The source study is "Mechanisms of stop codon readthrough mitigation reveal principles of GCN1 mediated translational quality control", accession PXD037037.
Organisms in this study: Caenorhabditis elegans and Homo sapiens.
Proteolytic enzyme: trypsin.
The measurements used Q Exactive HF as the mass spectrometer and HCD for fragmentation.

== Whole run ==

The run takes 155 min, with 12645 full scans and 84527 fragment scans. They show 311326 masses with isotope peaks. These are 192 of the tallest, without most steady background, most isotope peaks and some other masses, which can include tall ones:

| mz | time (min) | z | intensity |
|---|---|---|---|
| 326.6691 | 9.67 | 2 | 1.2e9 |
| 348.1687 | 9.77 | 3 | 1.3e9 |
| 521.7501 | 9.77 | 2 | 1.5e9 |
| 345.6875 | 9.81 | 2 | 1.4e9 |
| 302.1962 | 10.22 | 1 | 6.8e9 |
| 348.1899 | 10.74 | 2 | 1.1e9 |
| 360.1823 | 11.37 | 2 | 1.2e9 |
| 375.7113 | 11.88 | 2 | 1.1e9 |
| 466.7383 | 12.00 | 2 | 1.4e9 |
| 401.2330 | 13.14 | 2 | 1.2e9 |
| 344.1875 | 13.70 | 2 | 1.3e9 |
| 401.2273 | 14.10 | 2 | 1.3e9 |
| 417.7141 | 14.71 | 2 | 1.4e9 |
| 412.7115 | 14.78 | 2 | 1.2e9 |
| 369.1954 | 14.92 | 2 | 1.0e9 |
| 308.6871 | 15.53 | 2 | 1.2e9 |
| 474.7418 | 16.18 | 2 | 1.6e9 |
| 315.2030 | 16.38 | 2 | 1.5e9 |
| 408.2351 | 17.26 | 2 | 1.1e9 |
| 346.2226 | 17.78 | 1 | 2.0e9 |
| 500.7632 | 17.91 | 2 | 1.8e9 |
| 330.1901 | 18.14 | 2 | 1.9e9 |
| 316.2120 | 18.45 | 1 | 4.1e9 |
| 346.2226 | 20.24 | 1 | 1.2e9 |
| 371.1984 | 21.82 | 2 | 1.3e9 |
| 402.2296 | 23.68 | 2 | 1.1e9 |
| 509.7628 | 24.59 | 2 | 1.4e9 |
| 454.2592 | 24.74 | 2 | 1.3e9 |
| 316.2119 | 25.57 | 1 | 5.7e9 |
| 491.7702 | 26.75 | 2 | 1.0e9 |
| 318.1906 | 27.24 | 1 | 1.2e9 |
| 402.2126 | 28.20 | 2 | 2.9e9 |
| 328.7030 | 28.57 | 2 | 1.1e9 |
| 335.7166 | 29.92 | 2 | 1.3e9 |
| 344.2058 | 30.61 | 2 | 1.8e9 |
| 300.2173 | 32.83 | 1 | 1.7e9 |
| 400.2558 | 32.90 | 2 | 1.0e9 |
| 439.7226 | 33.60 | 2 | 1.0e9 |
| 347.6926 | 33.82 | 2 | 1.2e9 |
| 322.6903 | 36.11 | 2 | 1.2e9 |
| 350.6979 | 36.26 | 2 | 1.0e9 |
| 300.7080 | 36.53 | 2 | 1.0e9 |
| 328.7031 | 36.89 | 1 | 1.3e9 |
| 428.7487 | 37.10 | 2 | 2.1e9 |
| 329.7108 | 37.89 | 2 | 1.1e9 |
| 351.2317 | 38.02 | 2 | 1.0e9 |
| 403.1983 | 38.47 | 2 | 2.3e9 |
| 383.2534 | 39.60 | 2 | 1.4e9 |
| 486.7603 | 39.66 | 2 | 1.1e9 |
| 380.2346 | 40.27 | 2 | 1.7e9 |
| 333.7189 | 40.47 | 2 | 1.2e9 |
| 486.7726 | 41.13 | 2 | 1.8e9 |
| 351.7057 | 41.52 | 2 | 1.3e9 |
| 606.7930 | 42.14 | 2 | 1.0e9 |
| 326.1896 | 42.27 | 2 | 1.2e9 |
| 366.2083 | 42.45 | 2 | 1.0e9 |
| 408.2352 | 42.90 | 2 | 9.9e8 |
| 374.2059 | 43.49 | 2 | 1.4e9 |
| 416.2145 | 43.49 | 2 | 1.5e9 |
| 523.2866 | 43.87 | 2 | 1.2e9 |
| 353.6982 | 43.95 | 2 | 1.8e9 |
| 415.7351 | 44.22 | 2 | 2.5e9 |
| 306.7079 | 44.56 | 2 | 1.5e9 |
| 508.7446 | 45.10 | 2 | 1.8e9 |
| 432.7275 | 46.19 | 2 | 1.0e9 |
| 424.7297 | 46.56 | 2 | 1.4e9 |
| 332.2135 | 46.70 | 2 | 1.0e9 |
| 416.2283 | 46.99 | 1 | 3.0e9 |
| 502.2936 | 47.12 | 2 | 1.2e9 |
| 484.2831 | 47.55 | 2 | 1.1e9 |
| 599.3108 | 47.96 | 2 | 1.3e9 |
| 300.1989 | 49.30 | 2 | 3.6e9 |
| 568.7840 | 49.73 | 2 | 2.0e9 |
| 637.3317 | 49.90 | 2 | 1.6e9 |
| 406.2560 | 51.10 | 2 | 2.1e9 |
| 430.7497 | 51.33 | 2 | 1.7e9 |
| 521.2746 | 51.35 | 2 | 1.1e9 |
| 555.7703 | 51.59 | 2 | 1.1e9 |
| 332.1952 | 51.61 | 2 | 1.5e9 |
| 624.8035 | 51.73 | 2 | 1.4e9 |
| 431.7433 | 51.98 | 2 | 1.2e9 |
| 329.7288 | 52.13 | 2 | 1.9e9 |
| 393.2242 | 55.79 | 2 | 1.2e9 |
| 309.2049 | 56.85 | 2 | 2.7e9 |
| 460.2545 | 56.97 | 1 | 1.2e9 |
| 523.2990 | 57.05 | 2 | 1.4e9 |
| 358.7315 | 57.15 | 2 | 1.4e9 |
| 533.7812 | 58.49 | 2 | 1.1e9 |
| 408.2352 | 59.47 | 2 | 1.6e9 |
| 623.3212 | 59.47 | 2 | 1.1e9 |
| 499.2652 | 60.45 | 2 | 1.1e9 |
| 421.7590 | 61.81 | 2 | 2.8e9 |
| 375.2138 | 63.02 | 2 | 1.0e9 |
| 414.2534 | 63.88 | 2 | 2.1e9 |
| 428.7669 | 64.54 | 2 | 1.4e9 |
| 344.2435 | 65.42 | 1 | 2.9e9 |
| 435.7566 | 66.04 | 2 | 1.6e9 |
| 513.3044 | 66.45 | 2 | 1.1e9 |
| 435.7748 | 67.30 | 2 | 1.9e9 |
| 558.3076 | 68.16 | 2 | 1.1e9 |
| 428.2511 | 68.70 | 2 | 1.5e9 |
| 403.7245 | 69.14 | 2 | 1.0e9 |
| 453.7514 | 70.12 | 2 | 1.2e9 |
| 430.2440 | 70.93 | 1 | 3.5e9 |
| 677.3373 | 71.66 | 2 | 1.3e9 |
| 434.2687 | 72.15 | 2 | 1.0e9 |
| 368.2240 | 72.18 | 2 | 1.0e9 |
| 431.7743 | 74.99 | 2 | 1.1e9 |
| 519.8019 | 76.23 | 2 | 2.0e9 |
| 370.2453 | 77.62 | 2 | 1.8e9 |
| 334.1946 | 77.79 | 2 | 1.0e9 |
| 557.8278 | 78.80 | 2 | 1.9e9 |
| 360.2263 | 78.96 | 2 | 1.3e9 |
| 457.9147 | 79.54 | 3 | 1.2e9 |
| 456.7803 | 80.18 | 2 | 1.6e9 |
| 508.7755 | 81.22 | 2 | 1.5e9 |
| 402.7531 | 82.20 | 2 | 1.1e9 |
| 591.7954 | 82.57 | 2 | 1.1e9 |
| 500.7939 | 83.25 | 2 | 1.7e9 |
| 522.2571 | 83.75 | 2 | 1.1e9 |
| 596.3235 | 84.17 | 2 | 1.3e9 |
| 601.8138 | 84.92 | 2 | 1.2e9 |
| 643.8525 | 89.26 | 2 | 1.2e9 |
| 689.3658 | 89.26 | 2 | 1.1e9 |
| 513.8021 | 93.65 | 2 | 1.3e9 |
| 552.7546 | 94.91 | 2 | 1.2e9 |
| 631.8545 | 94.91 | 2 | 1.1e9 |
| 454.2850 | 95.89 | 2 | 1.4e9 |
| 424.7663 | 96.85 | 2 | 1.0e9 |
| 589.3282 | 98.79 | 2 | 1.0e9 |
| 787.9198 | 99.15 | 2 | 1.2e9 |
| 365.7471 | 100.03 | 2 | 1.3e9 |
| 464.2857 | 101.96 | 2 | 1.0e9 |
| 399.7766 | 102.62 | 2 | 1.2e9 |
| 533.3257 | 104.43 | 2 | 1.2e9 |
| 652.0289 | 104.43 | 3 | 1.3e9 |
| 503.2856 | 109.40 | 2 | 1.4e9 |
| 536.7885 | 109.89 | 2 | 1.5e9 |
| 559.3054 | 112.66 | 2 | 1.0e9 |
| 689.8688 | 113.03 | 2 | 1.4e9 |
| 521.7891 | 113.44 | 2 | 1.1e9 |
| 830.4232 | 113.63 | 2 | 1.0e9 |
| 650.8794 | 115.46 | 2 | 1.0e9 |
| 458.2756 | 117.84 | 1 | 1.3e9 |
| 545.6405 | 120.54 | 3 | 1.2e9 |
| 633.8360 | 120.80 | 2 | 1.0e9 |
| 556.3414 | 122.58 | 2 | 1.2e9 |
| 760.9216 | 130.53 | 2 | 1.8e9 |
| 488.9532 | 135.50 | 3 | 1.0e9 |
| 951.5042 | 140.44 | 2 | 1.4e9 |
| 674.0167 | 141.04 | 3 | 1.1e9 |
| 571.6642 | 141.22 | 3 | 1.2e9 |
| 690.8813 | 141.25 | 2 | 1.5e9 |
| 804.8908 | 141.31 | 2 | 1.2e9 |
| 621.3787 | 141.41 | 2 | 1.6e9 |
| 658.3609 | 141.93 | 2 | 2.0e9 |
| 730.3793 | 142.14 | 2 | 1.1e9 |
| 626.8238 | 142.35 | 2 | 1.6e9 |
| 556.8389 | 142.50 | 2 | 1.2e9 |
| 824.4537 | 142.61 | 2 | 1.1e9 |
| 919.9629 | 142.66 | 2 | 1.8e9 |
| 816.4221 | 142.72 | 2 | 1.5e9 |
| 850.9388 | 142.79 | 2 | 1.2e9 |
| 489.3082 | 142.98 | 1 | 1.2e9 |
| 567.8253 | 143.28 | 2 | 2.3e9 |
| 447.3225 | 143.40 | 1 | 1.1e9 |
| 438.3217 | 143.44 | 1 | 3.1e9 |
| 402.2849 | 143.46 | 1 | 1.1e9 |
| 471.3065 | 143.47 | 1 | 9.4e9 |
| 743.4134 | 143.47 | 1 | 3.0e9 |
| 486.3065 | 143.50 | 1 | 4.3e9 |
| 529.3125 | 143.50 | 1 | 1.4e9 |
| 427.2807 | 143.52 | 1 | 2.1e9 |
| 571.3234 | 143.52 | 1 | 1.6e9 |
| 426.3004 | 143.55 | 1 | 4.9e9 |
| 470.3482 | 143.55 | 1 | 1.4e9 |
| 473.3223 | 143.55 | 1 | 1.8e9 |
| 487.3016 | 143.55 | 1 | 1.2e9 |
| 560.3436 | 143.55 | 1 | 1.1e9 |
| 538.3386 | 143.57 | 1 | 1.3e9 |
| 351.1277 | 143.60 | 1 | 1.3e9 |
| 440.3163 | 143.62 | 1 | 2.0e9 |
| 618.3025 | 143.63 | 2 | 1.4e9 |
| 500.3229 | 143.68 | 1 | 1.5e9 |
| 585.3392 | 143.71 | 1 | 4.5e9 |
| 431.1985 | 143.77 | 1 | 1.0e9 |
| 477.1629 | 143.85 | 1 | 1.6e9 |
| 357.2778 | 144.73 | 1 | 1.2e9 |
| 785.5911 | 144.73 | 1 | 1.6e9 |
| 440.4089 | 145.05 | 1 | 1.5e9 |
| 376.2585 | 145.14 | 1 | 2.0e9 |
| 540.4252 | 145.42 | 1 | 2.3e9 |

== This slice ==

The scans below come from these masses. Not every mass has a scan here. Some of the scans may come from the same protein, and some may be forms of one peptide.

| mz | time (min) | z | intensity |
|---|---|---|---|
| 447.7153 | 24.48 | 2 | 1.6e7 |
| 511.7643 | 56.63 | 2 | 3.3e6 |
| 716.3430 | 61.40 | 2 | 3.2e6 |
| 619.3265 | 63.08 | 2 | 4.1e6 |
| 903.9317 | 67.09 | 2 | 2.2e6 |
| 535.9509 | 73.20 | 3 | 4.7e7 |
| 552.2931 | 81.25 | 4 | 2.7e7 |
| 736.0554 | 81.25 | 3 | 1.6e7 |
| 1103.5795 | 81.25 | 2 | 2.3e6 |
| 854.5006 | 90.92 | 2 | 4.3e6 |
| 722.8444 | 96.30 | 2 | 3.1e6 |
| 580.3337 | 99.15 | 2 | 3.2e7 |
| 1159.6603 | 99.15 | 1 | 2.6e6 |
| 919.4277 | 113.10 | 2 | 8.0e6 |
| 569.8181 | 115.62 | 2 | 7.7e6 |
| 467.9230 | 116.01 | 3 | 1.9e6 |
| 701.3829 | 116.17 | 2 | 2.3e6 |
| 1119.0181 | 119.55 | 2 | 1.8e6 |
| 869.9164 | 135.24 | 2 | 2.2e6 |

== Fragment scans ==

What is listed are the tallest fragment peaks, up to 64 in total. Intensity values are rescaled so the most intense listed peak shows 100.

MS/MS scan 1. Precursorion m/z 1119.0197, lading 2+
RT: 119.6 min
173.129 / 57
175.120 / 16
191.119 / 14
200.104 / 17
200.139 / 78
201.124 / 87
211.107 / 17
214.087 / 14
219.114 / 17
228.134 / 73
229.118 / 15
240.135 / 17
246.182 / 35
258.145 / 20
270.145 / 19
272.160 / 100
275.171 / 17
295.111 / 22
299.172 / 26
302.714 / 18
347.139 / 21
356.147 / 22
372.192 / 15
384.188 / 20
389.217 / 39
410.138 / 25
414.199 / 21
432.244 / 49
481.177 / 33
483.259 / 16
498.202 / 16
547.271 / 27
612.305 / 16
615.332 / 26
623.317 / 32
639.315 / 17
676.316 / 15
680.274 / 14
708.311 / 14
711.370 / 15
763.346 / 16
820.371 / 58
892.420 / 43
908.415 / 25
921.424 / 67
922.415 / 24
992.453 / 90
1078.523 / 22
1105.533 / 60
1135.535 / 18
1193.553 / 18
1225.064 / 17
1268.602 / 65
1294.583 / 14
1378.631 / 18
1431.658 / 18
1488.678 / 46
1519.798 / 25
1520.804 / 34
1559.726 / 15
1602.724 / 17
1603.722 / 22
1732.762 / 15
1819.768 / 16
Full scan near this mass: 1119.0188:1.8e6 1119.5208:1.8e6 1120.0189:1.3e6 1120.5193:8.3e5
Interpreted peaks:
173.129 → a2+
191.119 → int AF-CO
201.124 → b2+
211.107 → int EV-H2O
219.114 → int AF
229.118 → int EV
246.182 → y2+
272.160 → b3+
432.244 → y4+
498.202 → int NGYY
547.271 → y5+
676.316 → y6+
763.346 → y7+
820.371 → y8+
921.424 → y9+
992.453 → y10+
1105.533 → y11+
1268.602 → y12+
1431.658 → y13+
1488.678 → y14+
1602.724 → y15+
1603.722 → y15+ 13C
Matches:
- SIAFSENGYYLATGSEDGEVK [near certain]
From: Pre-mRNA-processing factor 19 (prp-19, Q10051)

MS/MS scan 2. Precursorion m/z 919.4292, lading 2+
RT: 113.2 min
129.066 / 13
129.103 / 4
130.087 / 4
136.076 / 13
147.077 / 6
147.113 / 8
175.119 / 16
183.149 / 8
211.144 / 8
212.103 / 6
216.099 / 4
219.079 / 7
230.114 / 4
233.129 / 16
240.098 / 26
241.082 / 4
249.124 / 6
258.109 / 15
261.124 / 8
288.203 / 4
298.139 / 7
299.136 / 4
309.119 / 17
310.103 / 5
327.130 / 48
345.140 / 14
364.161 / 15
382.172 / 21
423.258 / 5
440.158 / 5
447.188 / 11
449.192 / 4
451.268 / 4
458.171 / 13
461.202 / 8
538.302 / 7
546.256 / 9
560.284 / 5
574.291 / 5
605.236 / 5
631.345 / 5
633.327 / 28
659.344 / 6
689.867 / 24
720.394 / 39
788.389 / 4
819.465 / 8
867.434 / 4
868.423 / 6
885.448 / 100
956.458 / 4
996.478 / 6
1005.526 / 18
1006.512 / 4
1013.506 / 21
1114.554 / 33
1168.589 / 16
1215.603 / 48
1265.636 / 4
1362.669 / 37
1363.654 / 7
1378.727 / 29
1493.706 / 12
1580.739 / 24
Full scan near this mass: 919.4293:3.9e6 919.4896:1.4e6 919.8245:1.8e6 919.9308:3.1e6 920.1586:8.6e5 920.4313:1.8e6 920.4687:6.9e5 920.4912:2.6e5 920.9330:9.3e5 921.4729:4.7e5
Interpreted peaks:
136.076 → immonium Y
175.119 → y1+
216.099 → int QS
219.079 → int SM
230.114 → a2+
240.098 → b2-H2O+
241.082 → b2-NH3+
249.124 → int FT
258.109 → b2+
288.203 → y2+
327.130 → b3-H2O+
345.140 → b3+
451.268 → y3+
458.171 → b4-H2O+
538.302 → y4+
605.236 → b5-H2O+
788.389 → y6+
867.434 → y7-H2O+
868.423 → y7-NH3+
885.448 → y7+
996.478 → y8-NH3+
1013.506 → y8+
1114.554 → y9+
1215.603 → y10+
1362.669 → y11+
1493.706 → y12+
1580.739 → y13+
Matches:
- EQSMFTTQPSYSYLR [near certain]
From: Aminopeptidase-like protein AC3.5 (AC3.5, Q17405)

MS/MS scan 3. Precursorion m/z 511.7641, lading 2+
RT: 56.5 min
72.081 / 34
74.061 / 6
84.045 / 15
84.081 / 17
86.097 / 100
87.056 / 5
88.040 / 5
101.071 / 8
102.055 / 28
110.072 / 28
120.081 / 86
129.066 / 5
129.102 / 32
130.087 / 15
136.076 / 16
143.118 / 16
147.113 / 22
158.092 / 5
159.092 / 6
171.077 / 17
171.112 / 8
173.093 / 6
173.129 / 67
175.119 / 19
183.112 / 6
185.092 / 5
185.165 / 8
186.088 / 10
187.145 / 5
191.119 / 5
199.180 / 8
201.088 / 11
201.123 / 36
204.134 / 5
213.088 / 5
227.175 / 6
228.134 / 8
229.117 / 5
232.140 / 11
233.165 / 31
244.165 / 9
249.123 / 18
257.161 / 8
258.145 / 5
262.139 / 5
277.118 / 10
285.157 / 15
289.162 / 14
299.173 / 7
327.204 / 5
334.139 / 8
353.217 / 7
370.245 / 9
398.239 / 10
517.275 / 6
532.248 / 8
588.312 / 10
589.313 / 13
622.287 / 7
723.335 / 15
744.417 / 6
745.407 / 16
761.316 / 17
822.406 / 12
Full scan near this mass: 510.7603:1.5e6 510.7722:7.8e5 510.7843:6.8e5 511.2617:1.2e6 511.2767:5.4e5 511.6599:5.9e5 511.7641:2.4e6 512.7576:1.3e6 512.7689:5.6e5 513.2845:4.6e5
Interpreted peaks:
72.081 → immonium V
74.061 → immonium T
84.081 → immonium K-NH3
86.097 → immonium L/I
88.040 → immonium D
129.102 → y1-H2O+
130.087 → y1-NH3+
147.113 → y1+
173.129 → a2+
183.112 → b2-H2O+
201.123 → b2+
262.139 → y2+
622.287 → y5+
723.335 → y6+
822.406 → y7+
Matches:
- SLVTC[+57.0215]SLDK [very likely]
From: Pre-mRNA-processing factor 19 (prp-19, Q10051)

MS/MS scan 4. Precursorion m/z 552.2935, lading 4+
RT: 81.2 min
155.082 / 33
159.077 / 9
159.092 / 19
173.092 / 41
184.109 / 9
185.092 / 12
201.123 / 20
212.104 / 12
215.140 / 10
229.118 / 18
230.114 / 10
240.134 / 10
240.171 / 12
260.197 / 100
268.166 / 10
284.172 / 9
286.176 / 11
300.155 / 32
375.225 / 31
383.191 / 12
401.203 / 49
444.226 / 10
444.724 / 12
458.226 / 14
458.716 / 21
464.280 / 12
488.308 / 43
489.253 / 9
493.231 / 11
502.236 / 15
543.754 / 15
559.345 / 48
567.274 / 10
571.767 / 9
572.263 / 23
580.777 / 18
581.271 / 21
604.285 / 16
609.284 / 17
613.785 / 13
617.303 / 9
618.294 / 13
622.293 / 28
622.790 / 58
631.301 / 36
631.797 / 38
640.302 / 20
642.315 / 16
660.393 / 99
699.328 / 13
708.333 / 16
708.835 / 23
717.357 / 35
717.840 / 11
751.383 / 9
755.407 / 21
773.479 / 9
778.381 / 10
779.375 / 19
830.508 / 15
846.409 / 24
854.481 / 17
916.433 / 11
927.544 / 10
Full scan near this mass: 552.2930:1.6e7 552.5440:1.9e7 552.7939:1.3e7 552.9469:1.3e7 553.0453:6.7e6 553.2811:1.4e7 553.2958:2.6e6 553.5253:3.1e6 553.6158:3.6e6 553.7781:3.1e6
Interpreted peaks:
155.082 → int PG
159.077 → int AS
173.092 → int TA
201.123 → int LD-CO
212.104 → b2-H2O+
215.140 → int IT
229.118 → int LD
230.114 → b2+
260.197 → y2+
268.166 → int PGI
286.176 → int ITA
300.155 → int ALD
375.225 → y3+
401.203 → int TALD
458.226 → b9-H2O++
458.716 → b9-NH3++
464.280 → y9++
488.308 → y4+
502.236 → b10-NH3++
559.345 → y5+
580.777 → b12-H2O++
581.271 → b12-NH3++
631.301 → b13-H2O++
631.797 → b13-NH3++
640.302 → b13++
660.393 → y6+
708.333 → b15-H2O++
708.835 → b15-NH3++
773.479 → y7+
778.381 → b8-H2O+
779.375 → b8-NH3+
916.433 → b9-NH3+
927.544 → y9+
Matches:
- QTASHTGIHSTGTPGITALDIK [very likely]
From: Pre-mRNA-processing factor 19 (prp-19, Q10051)

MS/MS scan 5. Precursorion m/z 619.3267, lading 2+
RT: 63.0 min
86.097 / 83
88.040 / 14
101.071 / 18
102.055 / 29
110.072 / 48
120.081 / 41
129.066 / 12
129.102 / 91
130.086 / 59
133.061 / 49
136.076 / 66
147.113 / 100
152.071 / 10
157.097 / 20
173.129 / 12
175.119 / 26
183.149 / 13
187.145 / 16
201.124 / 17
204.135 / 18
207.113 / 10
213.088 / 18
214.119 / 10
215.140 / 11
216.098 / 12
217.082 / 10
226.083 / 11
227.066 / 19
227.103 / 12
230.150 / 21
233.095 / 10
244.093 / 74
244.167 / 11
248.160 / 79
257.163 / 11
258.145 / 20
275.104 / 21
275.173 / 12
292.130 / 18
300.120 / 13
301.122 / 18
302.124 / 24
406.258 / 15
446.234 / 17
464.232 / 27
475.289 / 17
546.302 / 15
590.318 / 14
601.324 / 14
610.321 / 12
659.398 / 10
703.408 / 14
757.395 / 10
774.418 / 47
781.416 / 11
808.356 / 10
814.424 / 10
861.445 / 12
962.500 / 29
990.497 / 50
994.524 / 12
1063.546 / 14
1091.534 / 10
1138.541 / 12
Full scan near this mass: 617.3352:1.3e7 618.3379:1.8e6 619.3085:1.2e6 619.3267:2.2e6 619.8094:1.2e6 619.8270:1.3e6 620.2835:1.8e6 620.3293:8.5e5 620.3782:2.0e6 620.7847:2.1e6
Interpreted peaks:
86.097 → immonium L/I
88.040 → immonium D
102.055 → immonium E
120.081 → immonium F
129.102 → y1-H2O+
130.086 → y1-NH3+
147.113 → y1+
230.150 → y2-H2O+
248.160 → y2+
464.232 → y4+
546.302 → b4+
610.321 → p-H2O++
659.398 → b5+
757.395 → b6-NH3+
774.418 → b6+
861.445 → b7+
962.500 → a8+
990.497 → b8+
1063.546 → y9-H2O+
1091.534 → b9+
Matches:
- RLEFIDSETK [near certain]
From: Probable prefoldin subunit 6 (pfd-6, P52554)

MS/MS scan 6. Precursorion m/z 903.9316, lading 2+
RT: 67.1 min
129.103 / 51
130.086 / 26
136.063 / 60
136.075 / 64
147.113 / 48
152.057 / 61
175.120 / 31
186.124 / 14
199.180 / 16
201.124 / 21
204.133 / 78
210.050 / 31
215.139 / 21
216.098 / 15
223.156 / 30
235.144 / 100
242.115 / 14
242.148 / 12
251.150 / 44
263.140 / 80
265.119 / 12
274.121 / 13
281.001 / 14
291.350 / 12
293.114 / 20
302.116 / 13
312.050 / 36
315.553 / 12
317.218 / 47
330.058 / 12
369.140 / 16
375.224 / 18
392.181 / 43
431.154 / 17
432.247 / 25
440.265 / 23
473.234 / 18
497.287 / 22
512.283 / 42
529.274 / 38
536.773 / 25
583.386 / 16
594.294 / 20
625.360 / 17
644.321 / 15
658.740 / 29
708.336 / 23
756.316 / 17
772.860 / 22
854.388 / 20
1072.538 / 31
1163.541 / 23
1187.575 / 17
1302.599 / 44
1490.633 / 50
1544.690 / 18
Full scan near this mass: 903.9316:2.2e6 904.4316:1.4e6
Interpreted peaks:
129.103 → y1-H2O+
130.086 → y1-NH3+
136.075 → immonium Y
147.113 → y1+
186.124 → y2-H2O+
204.133 → y2+
235.144 → a2+
263.140 → b2+
265.119 → int YE-CO
293.114 → int YE
317.218 → y3+
392.181 → b3+
432.247 → y4+
536.773 → y10++
594.294 → y11++
644.321 → y6+
708.336 → y13++
772.860 → y14++
854.388 → y15++
1072.538 → y10+
1163.541 → b10+
1187.575 → y11+
1302.599 → y12+
1490.633 → b13+
1544.690 → y14+
Matches:
- VYEIDDGTRNPDDLGK [near certain]
From: SCAVenger receptor (CD36 family) related (scav-2, G5EBM7)

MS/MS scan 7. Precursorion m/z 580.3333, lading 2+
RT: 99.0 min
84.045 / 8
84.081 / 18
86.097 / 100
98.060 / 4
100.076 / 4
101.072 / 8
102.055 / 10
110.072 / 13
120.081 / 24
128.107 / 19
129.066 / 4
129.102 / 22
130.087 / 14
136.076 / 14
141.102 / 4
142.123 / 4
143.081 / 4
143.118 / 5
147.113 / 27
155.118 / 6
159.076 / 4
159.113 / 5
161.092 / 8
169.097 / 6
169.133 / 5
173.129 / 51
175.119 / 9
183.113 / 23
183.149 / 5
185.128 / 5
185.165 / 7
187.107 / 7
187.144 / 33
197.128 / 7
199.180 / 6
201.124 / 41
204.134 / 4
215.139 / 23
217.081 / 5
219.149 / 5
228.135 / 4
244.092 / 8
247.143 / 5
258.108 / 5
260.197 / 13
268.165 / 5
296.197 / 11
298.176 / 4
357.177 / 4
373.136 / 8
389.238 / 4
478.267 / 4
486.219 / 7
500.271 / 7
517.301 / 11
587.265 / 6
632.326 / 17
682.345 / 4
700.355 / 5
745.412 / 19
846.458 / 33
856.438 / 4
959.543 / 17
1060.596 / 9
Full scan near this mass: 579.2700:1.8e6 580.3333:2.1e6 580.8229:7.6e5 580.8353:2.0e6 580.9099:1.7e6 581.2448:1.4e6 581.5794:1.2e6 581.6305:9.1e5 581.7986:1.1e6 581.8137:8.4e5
Interpreted peaks:
84.045 → immonium E-H2O
84.081 → immonium K-NH3
86.097 → immonium L/I
101.072 → immonium Q
102.055 → immonium E
129.102 → y1-H2O+
130.087 → y1-NH3+
147.113 → y1+
173.129 → a2+
183.113 → b2-H2O+
187.144 → int TL-CO
197.128 → int TL-H2O
201.124 → b2+
215.139 → int TL
244.092 → int DQ
258.108 → int QE
260.197 → y2+
296.197 → b3-H2O+
357.177 → int LDQ
373.136 → int DQE
389.238 → y3+
486.219 → int LDQE
500.271 → y4-NH3+
517.301 → y4+
632.326 → y5+
745.412 → y6+
846.458 → y7+
959.543 → y8+
1060.596 → y9+
Matches:
- VTLTLDQELK [near certain]
From: Aminopeptidase-like protein AC3.5 (AC3.5, Q17405)

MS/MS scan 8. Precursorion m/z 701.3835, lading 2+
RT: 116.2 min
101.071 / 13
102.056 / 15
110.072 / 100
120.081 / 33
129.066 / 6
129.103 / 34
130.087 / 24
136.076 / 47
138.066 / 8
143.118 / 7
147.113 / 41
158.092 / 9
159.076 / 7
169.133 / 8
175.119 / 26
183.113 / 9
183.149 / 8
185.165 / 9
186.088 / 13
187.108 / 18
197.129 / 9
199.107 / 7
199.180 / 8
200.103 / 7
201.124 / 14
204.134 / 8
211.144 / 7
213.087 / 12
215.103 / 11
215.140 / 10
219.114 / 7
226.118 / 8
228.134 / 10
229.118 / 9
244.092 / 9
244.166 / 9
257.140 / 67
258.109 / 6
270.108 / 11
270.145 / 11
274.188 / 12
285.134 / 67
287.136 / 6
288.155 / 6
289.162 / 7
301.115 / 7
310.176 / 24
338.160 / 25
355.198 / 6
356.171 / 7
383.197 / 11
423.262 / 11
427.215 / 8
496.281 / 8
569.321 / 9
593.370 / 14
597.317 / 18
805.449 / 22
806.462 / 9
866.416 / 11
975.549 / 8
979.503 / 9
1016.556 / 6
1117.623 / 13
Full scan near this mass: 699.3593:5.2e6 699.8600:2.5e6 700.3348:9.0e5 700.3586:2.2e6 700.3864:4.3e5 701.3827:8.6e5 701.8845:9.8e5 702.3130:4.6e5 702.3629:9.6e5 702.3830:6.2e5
Interpreted peaks:
101.071 → int AG-CO
110.072 → immonium H
120.081 → immonium F
129.066 → int AG
129.103 → y1-H2O+
130.087 → y1-NH3+
136.076 → immonium Y
147.113 → y1+
183.149 → int LP-CO
200.103 → int AAG
211.144 → int LP
213.087 → int PD
219.114 → int FA
257.140 → a2+
270.108 → int PDG
285.134 → b2+
310.176 → y2+
338.160 → b3-H2O+
356.171 → b3+
423.262 → y3+
427.215 → b4+
569.321 → a6+
593.370 → y5+
597.317 → b6+
805.449 → y7+
866.416 → b9+
975.549 → y9+
979.503 → b10+
1117.623 → y11+
Matches:
- HFAAGLPDGLLYK [near certain]
From: Multidrug resistance protein mrp-7 (mrp-7, Q9U2G5)

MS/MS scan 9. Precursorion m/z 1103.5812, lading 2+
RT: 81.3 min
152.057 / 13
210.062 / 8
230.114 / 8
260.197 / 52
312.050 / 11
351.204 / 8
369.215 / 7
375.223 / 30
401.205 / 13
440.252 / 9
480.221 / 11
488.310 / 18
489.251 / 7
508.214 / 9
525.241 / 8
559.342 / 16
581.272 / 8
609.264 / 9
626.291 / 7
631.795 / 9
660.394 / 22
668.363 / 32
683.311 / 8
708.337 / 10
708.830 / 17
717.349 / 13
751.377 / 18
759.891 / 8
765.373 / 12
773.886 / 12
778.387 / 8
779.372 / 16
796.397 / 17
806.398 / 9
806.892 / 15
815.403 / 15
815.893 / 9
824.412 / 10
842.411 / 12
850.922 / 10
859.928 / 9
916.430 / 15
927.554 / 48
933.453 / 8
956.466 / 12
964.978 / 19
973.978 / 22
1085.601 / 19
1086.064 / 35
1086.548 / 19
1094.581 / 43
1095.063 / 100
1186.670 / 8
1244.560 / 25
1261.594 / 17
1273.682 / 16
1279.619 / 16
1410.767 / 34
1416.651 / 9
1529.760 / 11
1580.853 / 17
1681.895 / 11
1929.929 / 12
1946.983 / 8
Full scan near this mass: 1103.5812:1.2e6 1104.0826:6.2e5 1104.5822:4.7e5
The same neutral mass as scan 4, in a different charge state and at about the same time. Recurring here: that scan's b2+, y2+, y3+, y4+, y5+, y6+ and y9+.
Interpreted peaks:
230.114 → b2+
260.197 → y2+
369.215 → int TPGI
375.223 → y3+
401.205 → int TALD
440.252 → int PGITA
488.310 → y4+
508.214 → b5-NH3+
525.241 → b5+
559.342 → y5+
581.272 → b12-NH3++
609.264 → b6-NH3+
626.291 → b6+
631.795 → b13-NH3++
660.394 → y6+
683.311 → b7+
708.337 → b15-H2O++
708.830 → b15-NH3++
717.349 → b15++
765.373 → b16-NH3++
773.886 → b16++
778.387 → b8-H2O+
779.372 → b8-NH3+
796.397 → b8+
815.403 → b17-H2O++
815.893 → b17-NH3++
824.412 → b17++
850.922 → b18-H2O++
859.928 → b18++
916.430 → b9-NH3+
927.554 → y9+
933.453 → b9+
964.978 → b20-H2O++
973.978 → b20++
1094.581 → p-H2O++
1095.063 → p-NH3++
1186.670 → y12+
1261.594 → b13-H2O+
1273.682 → y13+
1279.619 → b13+
1410.767 → y14+
1416.651 → b15-NH3+
1529.760 → b16-NH3+
1580.853 → y16+
1681.895 → y17+
1929.929 → b20-NH3+
1946.983 → b20+
Matches:
- QTASHTGIHSTGTPGITALDIK [near certain]
From: Pre-mRNA-processing factor 19 (prp-19, Q10051)

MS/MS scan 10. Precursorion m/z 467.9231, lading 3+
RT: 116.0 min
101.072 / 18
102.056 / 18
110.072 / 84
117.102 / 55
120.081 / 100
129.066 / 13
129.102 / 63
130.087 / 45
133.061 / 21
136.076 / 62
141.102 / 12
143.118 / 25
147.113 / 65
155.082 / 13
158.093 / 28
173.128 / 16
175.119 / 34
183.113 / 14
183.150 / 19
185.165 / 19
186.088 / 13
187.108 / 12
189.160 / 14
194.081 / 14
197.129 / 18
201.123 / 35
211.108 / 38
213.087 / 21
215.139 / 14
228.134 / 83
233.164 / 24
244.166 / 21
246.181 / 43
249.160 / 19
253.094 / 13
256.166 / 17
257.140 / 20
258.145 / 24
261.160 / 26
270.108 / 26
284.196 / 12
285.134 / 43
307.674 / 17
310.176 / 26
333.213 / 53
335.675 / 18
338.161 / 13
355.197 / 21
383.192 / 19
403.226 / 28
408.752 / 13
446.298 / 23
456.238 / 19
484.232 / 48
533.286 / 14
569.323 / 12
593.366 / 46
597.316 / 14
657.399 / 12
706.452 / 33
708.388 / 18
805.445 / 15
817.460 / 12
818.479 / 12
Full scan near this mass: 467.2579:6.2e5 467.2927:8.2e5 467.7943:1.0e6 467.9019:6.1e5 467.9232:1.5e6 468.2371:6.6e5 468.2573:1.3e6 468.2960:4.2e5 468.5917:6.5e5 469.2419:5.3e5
The same neutral mass as scan 8, at another charge and at about the same time. Recurring here: that scan's b2+, b6+, y1+, y2+, y5+ and y7+.
Interpreted peaks:
110.072 → immonium H
120.081 → immonium F
129.102 → y1-H2O+
130.087 → y1-NH3+
136.076 → immonium Y
147.113 → y1+
257.140 → a2+
270.108 → int PDG
284.196 → int GLL
285.134 → b2+
310.176 → y2+
338.161 → b3-H2O+
383.192 → int GLPD
403.226 → y7++
456.238 → a5+
484.232 → b5+
569.323 → a6+
593.366 → y5+
597.316 → b6+
708.388 → y6+
805.445 → y7+
Matches:
- HFAAGLPDGLLYK [near certain]
From: Multidrug resistance protein mrp-7 (mrp-7, Q9U2G5)

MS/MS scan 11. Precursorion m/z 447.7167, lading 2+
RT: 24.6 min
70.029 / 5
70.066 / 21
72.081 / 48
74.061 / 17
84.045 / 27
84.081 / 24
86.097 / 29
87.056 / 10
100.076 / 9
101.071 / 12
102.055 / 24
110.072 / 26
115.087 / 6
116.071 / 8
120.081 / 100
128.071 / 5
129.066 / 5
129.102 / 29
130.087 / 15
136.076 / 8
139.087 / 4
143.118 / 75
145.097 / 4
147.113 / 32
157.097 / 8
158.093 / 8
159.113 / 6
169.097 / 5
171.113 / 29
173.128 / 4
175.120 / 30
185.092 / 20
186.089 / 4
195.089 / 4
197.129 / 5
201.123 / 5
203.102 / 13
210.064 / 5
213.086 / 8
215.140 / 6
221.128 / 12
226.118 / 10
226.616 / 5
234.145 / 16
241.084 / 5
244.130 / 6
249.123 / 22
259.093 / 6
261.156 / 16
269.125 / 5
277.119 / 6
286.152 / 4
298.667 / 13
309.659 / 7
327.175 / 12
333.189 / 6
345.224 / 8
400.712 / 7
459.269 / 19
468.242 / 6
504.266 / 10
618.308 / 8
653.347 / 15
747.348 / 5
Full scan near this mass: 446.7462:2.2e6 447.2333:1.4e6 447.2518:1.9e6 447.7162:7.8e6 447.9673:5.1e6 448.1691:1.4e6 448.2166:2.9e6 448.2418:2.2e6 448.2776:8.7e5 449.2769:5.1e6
Interpreted peaks:
72.081 → immonium V
84.045 → immonium E-H2O
84.081 → immonium K-NH3
87.056 → immonium N
102.055 → immonium E
120.081 → immonium F
129.102 → y1-H2O+
130.087 → y1-NH3+
147.113 → y1+
244.130 → y2-NH3+
249.123 → a2+
261.156 → y2+
277.119 → b2+
309.659 → y5++
618.308 → y5+
747.348 → y6+
Matches:
- FEEEVNK [very likely]
From: Probable prefoldin subunit 6 (pfd-6, P52554)

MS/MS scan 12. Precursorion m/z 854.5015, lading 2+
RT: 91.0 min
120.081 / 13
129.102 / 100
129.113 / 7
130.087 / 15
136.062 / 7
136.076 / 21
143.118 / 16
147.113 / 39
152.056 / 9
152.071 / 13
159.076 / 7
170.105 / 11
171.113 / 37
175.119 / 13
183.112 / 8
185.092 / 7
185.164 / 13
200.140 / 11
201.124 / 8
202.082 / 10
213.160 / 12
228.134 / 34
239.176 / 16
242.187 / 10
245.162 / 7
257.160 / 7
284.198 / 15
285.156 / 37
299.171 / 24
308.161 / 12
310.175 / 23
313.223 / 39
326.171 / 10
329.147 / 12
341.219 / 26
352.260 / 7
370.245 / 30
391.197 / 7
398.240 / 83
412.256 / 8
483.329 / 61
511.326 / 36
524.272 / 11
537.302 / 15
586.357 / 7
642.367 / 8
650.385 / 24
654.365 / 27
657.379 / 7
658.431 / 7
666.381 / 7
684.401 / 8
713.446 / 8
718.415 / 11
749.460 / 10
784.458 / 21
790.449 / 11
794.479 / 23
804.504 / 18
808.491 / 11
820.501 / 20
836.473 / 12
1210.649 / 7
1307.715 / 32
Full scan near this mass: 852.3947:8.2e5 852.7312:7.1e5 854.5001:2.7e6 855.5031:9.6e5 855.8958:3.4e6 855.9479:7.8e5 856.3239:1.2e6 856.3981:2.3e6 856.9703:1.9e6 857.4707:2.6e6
Interpreted peaks:
129.102 → y1-H2O+
130.087 → y1-NH3+
147.113 → y1+
159.076 → b2+
200.140 → y2-H2O+
201.124 → y2-NH3+
313.223 → y3-H2O+
586.357 → y6+
654.365 → y13++
718.415 → y14++
784.458 → y8+
808.491 → b8+
1210.649 → y12+
1307.715 → y13+
Matches:
- SAIKPPITDPTPSALAK isolated at M+1 [very likely]
From: Uncharacterized protein (CELE_E03H12.7, O02129)

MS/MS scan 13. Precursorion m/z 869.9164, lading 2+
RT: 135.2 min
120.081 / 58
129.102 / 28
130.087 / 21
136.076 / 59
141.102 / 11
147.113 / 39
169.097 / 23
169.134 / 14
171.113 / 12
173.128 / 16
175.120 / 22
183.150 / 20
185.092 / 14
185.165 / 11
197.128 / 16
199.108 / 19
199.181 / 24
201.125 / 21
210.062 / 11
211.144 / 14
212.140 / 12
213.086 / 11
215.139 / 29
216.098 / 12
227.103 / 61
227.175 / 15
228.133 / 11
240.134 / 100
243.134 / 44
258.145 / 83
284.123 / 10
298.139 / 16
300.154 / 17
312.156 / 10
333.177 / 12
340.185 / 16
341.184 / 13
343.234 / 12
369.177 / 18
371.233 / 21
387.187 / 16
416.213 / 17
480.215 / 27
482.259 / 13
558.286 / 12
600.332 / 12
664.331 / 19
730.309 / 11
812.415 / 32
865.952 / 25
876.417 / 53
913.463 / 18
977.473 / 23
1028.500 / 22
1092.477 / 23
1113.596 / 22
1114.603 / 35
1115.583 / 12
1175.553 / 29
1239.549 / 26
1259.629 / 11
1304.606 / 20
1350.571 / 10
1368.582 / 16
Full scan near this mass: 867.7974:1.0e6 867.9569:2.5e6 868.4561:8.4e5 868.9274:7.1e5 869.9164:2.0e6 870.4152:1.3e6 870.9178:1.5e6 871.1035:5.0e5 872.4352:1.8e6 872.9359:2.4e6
Interpreted peaks:
120.081 → immonium F
129.102 → y1-H2O+
130.087 → y1-NH3+
147.113 → y1+
240.134 → b3-H2O+
258.145 → b3+
284.123 → int PDA
300.154 → int DAL
333.177 → y3+
343.234 → a4+
371.233 → b4+
416.213 → y4-CH4SO+
480.215 → y4+
482.259 → b5-H2O+
600.332 → y6-CH4SO+
664.331 → y6+
812.415 → y8-CH4SO+
876.417 → y8+
913.463 → y9-CH4SO+
977.473 → y9+
1092.477 → y10+
1175.553 → y11-CH4SO+
1239.549 → y11+
1259.629 → b12+
1304.606 → y12-CH4SO+
1350.571 → y12-H2O+
1368.582 → y12+
Matches:
- GSILEFDTPDALM[+15.9949]ADK [near certain]
From: Multidrug resistance protein mrp-7 (mrp-7, Q9U2G5)

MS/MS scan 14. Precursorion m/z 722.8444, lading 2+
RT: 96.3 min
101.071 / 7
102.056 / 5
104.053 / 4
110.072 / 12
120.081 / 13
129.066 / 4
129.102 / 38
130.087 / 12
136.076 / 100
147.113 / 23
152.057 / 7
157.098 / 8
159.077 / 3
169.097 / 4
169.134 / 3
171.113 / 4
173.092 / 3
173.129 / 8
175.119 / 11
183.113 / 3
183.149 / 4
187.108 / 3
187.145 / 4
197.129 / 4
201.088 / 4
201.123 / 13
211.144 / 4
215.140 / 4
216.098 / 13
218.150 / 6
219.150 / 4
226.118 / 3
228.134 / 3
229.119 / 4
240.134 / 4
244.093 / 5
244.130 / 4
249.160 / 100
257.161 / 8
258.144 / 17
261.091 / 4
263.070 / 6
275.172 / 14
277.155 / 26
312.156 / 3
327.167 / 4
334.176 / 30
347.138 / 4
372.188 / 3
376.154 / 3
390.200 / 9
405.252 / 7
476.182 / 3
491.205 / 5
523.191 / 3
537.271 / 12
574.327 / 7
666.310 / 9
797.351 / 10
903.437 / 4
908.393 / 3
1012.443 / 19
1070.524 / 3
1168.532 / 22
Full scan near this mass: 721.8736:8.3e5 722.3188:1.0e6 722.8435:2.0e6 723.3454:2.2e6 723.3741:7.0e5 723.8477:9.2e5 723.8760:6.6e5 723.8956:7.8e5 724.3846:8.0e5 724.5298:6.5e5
Interpreted peaks:
101.071 → immonium Q
102.056 → immonium E
104.053 → immonium M
120.081 → immonium F
129.102 → y1-H2O+
130.087 → y1-NH3+
136.076 → immonium Y
147.113 → y1+
157.098 → int GV
169.097 → int VS-H2O
171.113 → int IG
187.108 → int VS
216.098 → int SQ
226.118 → int GVS-H2O
244.093 → int DQ
244.130 → int GVS
249.160 → a2+
257.161 → y2-H2O+
258.144 → y2-NH3+
261.091 → int ME
275.172 → y2+
277.155 → b2+
334.176 → b3+
347.138 → int SQM
372.188 → y3-H2O+
390.200 → y3+
476.182 → int SQME
537.271 → y4+
666.310 → y5+
797.351 → y6+
1012.443 → y8+
1168.532 → y10+
Matches:
- YIGVSQMEFDQK [near certain]
From: DnaJ homolog dnj-2 (dnj-2, Q17433)

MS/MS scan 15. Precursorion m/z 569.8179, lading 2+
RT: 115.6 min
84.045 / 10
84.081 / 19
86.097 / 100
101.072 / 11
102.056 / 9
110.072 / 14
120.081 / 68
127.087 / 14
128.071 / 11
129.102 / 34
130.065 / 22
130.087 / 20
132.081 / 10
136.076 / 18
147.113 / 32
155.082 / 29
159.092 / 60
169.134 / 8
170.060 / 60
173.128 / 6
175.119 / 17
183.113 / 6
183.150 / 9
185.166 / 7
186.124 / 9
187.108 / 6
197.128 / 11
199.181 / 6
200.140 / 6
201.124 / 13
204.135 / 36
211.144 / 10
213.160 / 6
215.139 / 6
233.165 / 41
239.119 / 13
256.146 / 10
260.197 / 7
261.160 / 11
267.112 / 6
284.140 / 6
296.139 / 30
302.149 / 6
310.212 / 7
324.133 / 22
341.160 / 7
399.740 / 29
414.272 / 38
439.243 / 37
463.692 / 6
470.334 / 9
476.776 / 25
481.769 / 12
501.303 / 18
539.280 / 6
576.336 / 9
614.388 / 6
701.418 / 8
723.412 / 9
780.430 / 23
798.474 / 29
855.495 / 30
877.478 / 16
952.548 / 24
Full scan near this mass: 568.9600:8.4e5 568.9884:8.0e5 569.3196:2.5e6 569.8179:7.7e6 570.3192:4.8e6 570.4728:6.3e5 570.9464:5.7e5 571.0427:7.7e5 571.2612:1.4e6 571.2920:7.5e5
Interpreted peaks:
84.081 → immonium K-NH3
86.097 → immonium L/I
127.087 → int PG-CO
129.102 → y1-H2O+
130.087 → y1-NH3+
147.113 → y1+
155.082 → int PG
159.092 → immonium W
173.128 → int SL-CO
183.113 → int SL-H2O
183.150 → int PL-CO
186.124 → y2-H2O+
187.108 → y2-NH3+
201.124 → int SL
204.135 → y2+
211.144 → int PL
256.146 → a2+
284.140 → b2+
341.160 → b3+
399.740 → y8++
414.272 → y4+
476.776 → y10++
501.303 → y5+
539.280 → int PGPSLS
614.388 → y6+
701.418 → y7+
798.474 → y8+
855.495 → y9+
952.548 → y10+
Matches:
- WPGPSLSPLGK [near certain]
From: Gamma-glutamyltranspeptidase 1 (C53D5.5, Q9N5V4)

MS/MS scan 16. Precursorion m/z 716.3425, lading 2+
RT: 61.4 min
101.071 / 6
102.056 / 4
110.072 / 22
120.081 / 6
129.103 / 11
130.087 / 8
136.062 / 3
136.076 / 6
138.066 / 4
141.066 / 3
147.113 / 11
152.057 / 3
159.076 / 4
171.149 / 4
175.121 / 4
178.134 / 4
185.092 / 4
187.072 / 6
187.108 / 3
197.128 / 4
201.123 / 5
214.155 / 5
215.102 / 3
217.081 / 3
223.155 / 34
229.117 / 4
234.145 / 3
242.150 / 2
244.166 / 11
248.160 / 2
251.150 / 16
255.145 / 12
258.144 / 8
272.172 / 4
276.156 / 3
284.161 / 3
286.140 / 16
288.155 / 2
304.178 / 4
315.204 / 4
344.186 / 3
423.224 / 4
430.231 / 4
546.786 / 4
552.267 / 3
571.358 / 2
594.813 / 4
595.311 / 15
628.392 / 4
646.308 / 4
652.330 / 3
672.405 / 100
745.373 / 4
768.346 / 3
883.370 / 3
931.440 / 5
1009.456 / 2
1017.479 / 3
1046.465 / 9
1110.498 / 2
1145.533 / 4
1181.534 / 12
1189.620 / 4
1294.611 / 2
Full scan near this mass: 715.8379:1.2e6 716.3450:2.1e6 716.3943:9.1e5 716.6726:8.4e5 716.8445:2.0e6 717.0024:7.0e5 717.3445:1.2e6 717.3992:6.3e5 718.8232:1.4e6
Interpreted peaks:
102.056 → immonium E
110.072 → immonium H
120.081 → immonium F
129.103 → y1-H2O+
130.087 → y1-NH3+
147.113 → y1+
223.155 → a2+
251.150 → b2+
258.144 → y2-H2O+
276.156 → y2+
304.178 → b3-H2O+
423.224 → y3+
552.267 → y4+
768.346 → y6+
883.370 → y7+
1009.456 → b9+
1110.498 → y9+
1181.534 → y10+
1294.611 → y11+
Matches:
- HIANIDSEEFEK [near certain]
From: DUF4806 domain-containing protein (C28C12.12, Q95QT5)

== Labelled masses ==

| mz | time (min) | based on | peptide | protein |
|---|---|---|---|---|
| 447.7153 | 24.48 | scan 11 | FEEEVNK | pfd-6 |
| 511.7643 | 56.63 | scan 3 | SLVTC[+57.0215]SLDK | prp-19 |
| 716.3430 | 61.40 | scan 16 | HIANIDSEEFEK | C28C12.12 |
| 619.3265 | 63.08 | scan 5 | RLEFIDSETK | pfd-6 |
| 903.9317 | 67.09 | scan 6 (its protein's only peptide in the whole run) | VYEIDDGTRNPDDLGK | scav-2 (rests on one peptide) |
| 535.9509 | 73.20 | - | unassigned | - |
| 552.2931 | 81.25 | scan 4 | QTASHTGIHSTGTPGITALDIK | prp-19 |
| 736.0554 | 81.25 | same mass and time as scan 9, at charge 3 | QTASHTGIHSTGTPGITALDIK | prp-19 |
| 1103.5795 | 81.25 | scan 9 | QTASHTGIHSTGTPGITALDIK | prp-19 |
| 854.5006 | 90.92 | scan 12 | SAIKPPITDPTPSALAK isolated at M+1 | Uncharacterized protein (O02129) |
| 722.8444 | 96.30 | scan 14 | YIGVSQMEFDQK | dnj-2 |
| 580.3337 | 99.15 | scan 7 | VTLTLDQELK | AC3.5 |
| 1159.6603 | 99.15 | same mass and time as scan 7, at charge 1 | VTLTLDQELK | AC3.5 |
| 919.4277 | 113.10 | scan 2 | EQSMFTTQPSYSYLR | AC3.5 |
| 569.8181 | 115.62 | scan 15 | WPGPSLSPLGK | C53D5.5 |
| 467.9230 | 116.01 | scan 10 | HFAAGLPDGLLYK | mrp-7 |
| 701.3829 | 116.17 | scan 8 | HFAAGLPDGLLYK | mrp-7 |
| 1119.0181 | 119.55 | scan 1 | SIAFSENGYYLATGSEDGEVK | prp-19 |
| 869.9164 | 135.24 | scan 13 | GSILEFDTPDALM[+15.9949]ADK | mrp-7 |

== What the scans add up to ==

- Scans 1, 3, 4 and 9: 3 peptides of Pre-mRNA-processing factor 19 (prp-19, Q10051). These scans cover residues 199-220, 385-405 and 477-485 of its 492 residues.
- Scans 2 and 7: 2 peptides of Aminopeptidase-like protein AC3.5 (AC3.5, Q17405). These scans cover residues 281-290 and 323-337 of its 1090 residues.
- Scans 5 and 11: 2 peptides of Probable prefoldin subunit 6 (pfd-6, P52554). These scans cover residues 7-13 and 77-86 of its 126 residues.
- Scans 8, 10 and 13: 2 peptides of Multidrug resistance protein mrp-7 (mrp-7, Q9U2G5). These scans cover residues 1399-1411 and 1492-1507 of its 1525 residues.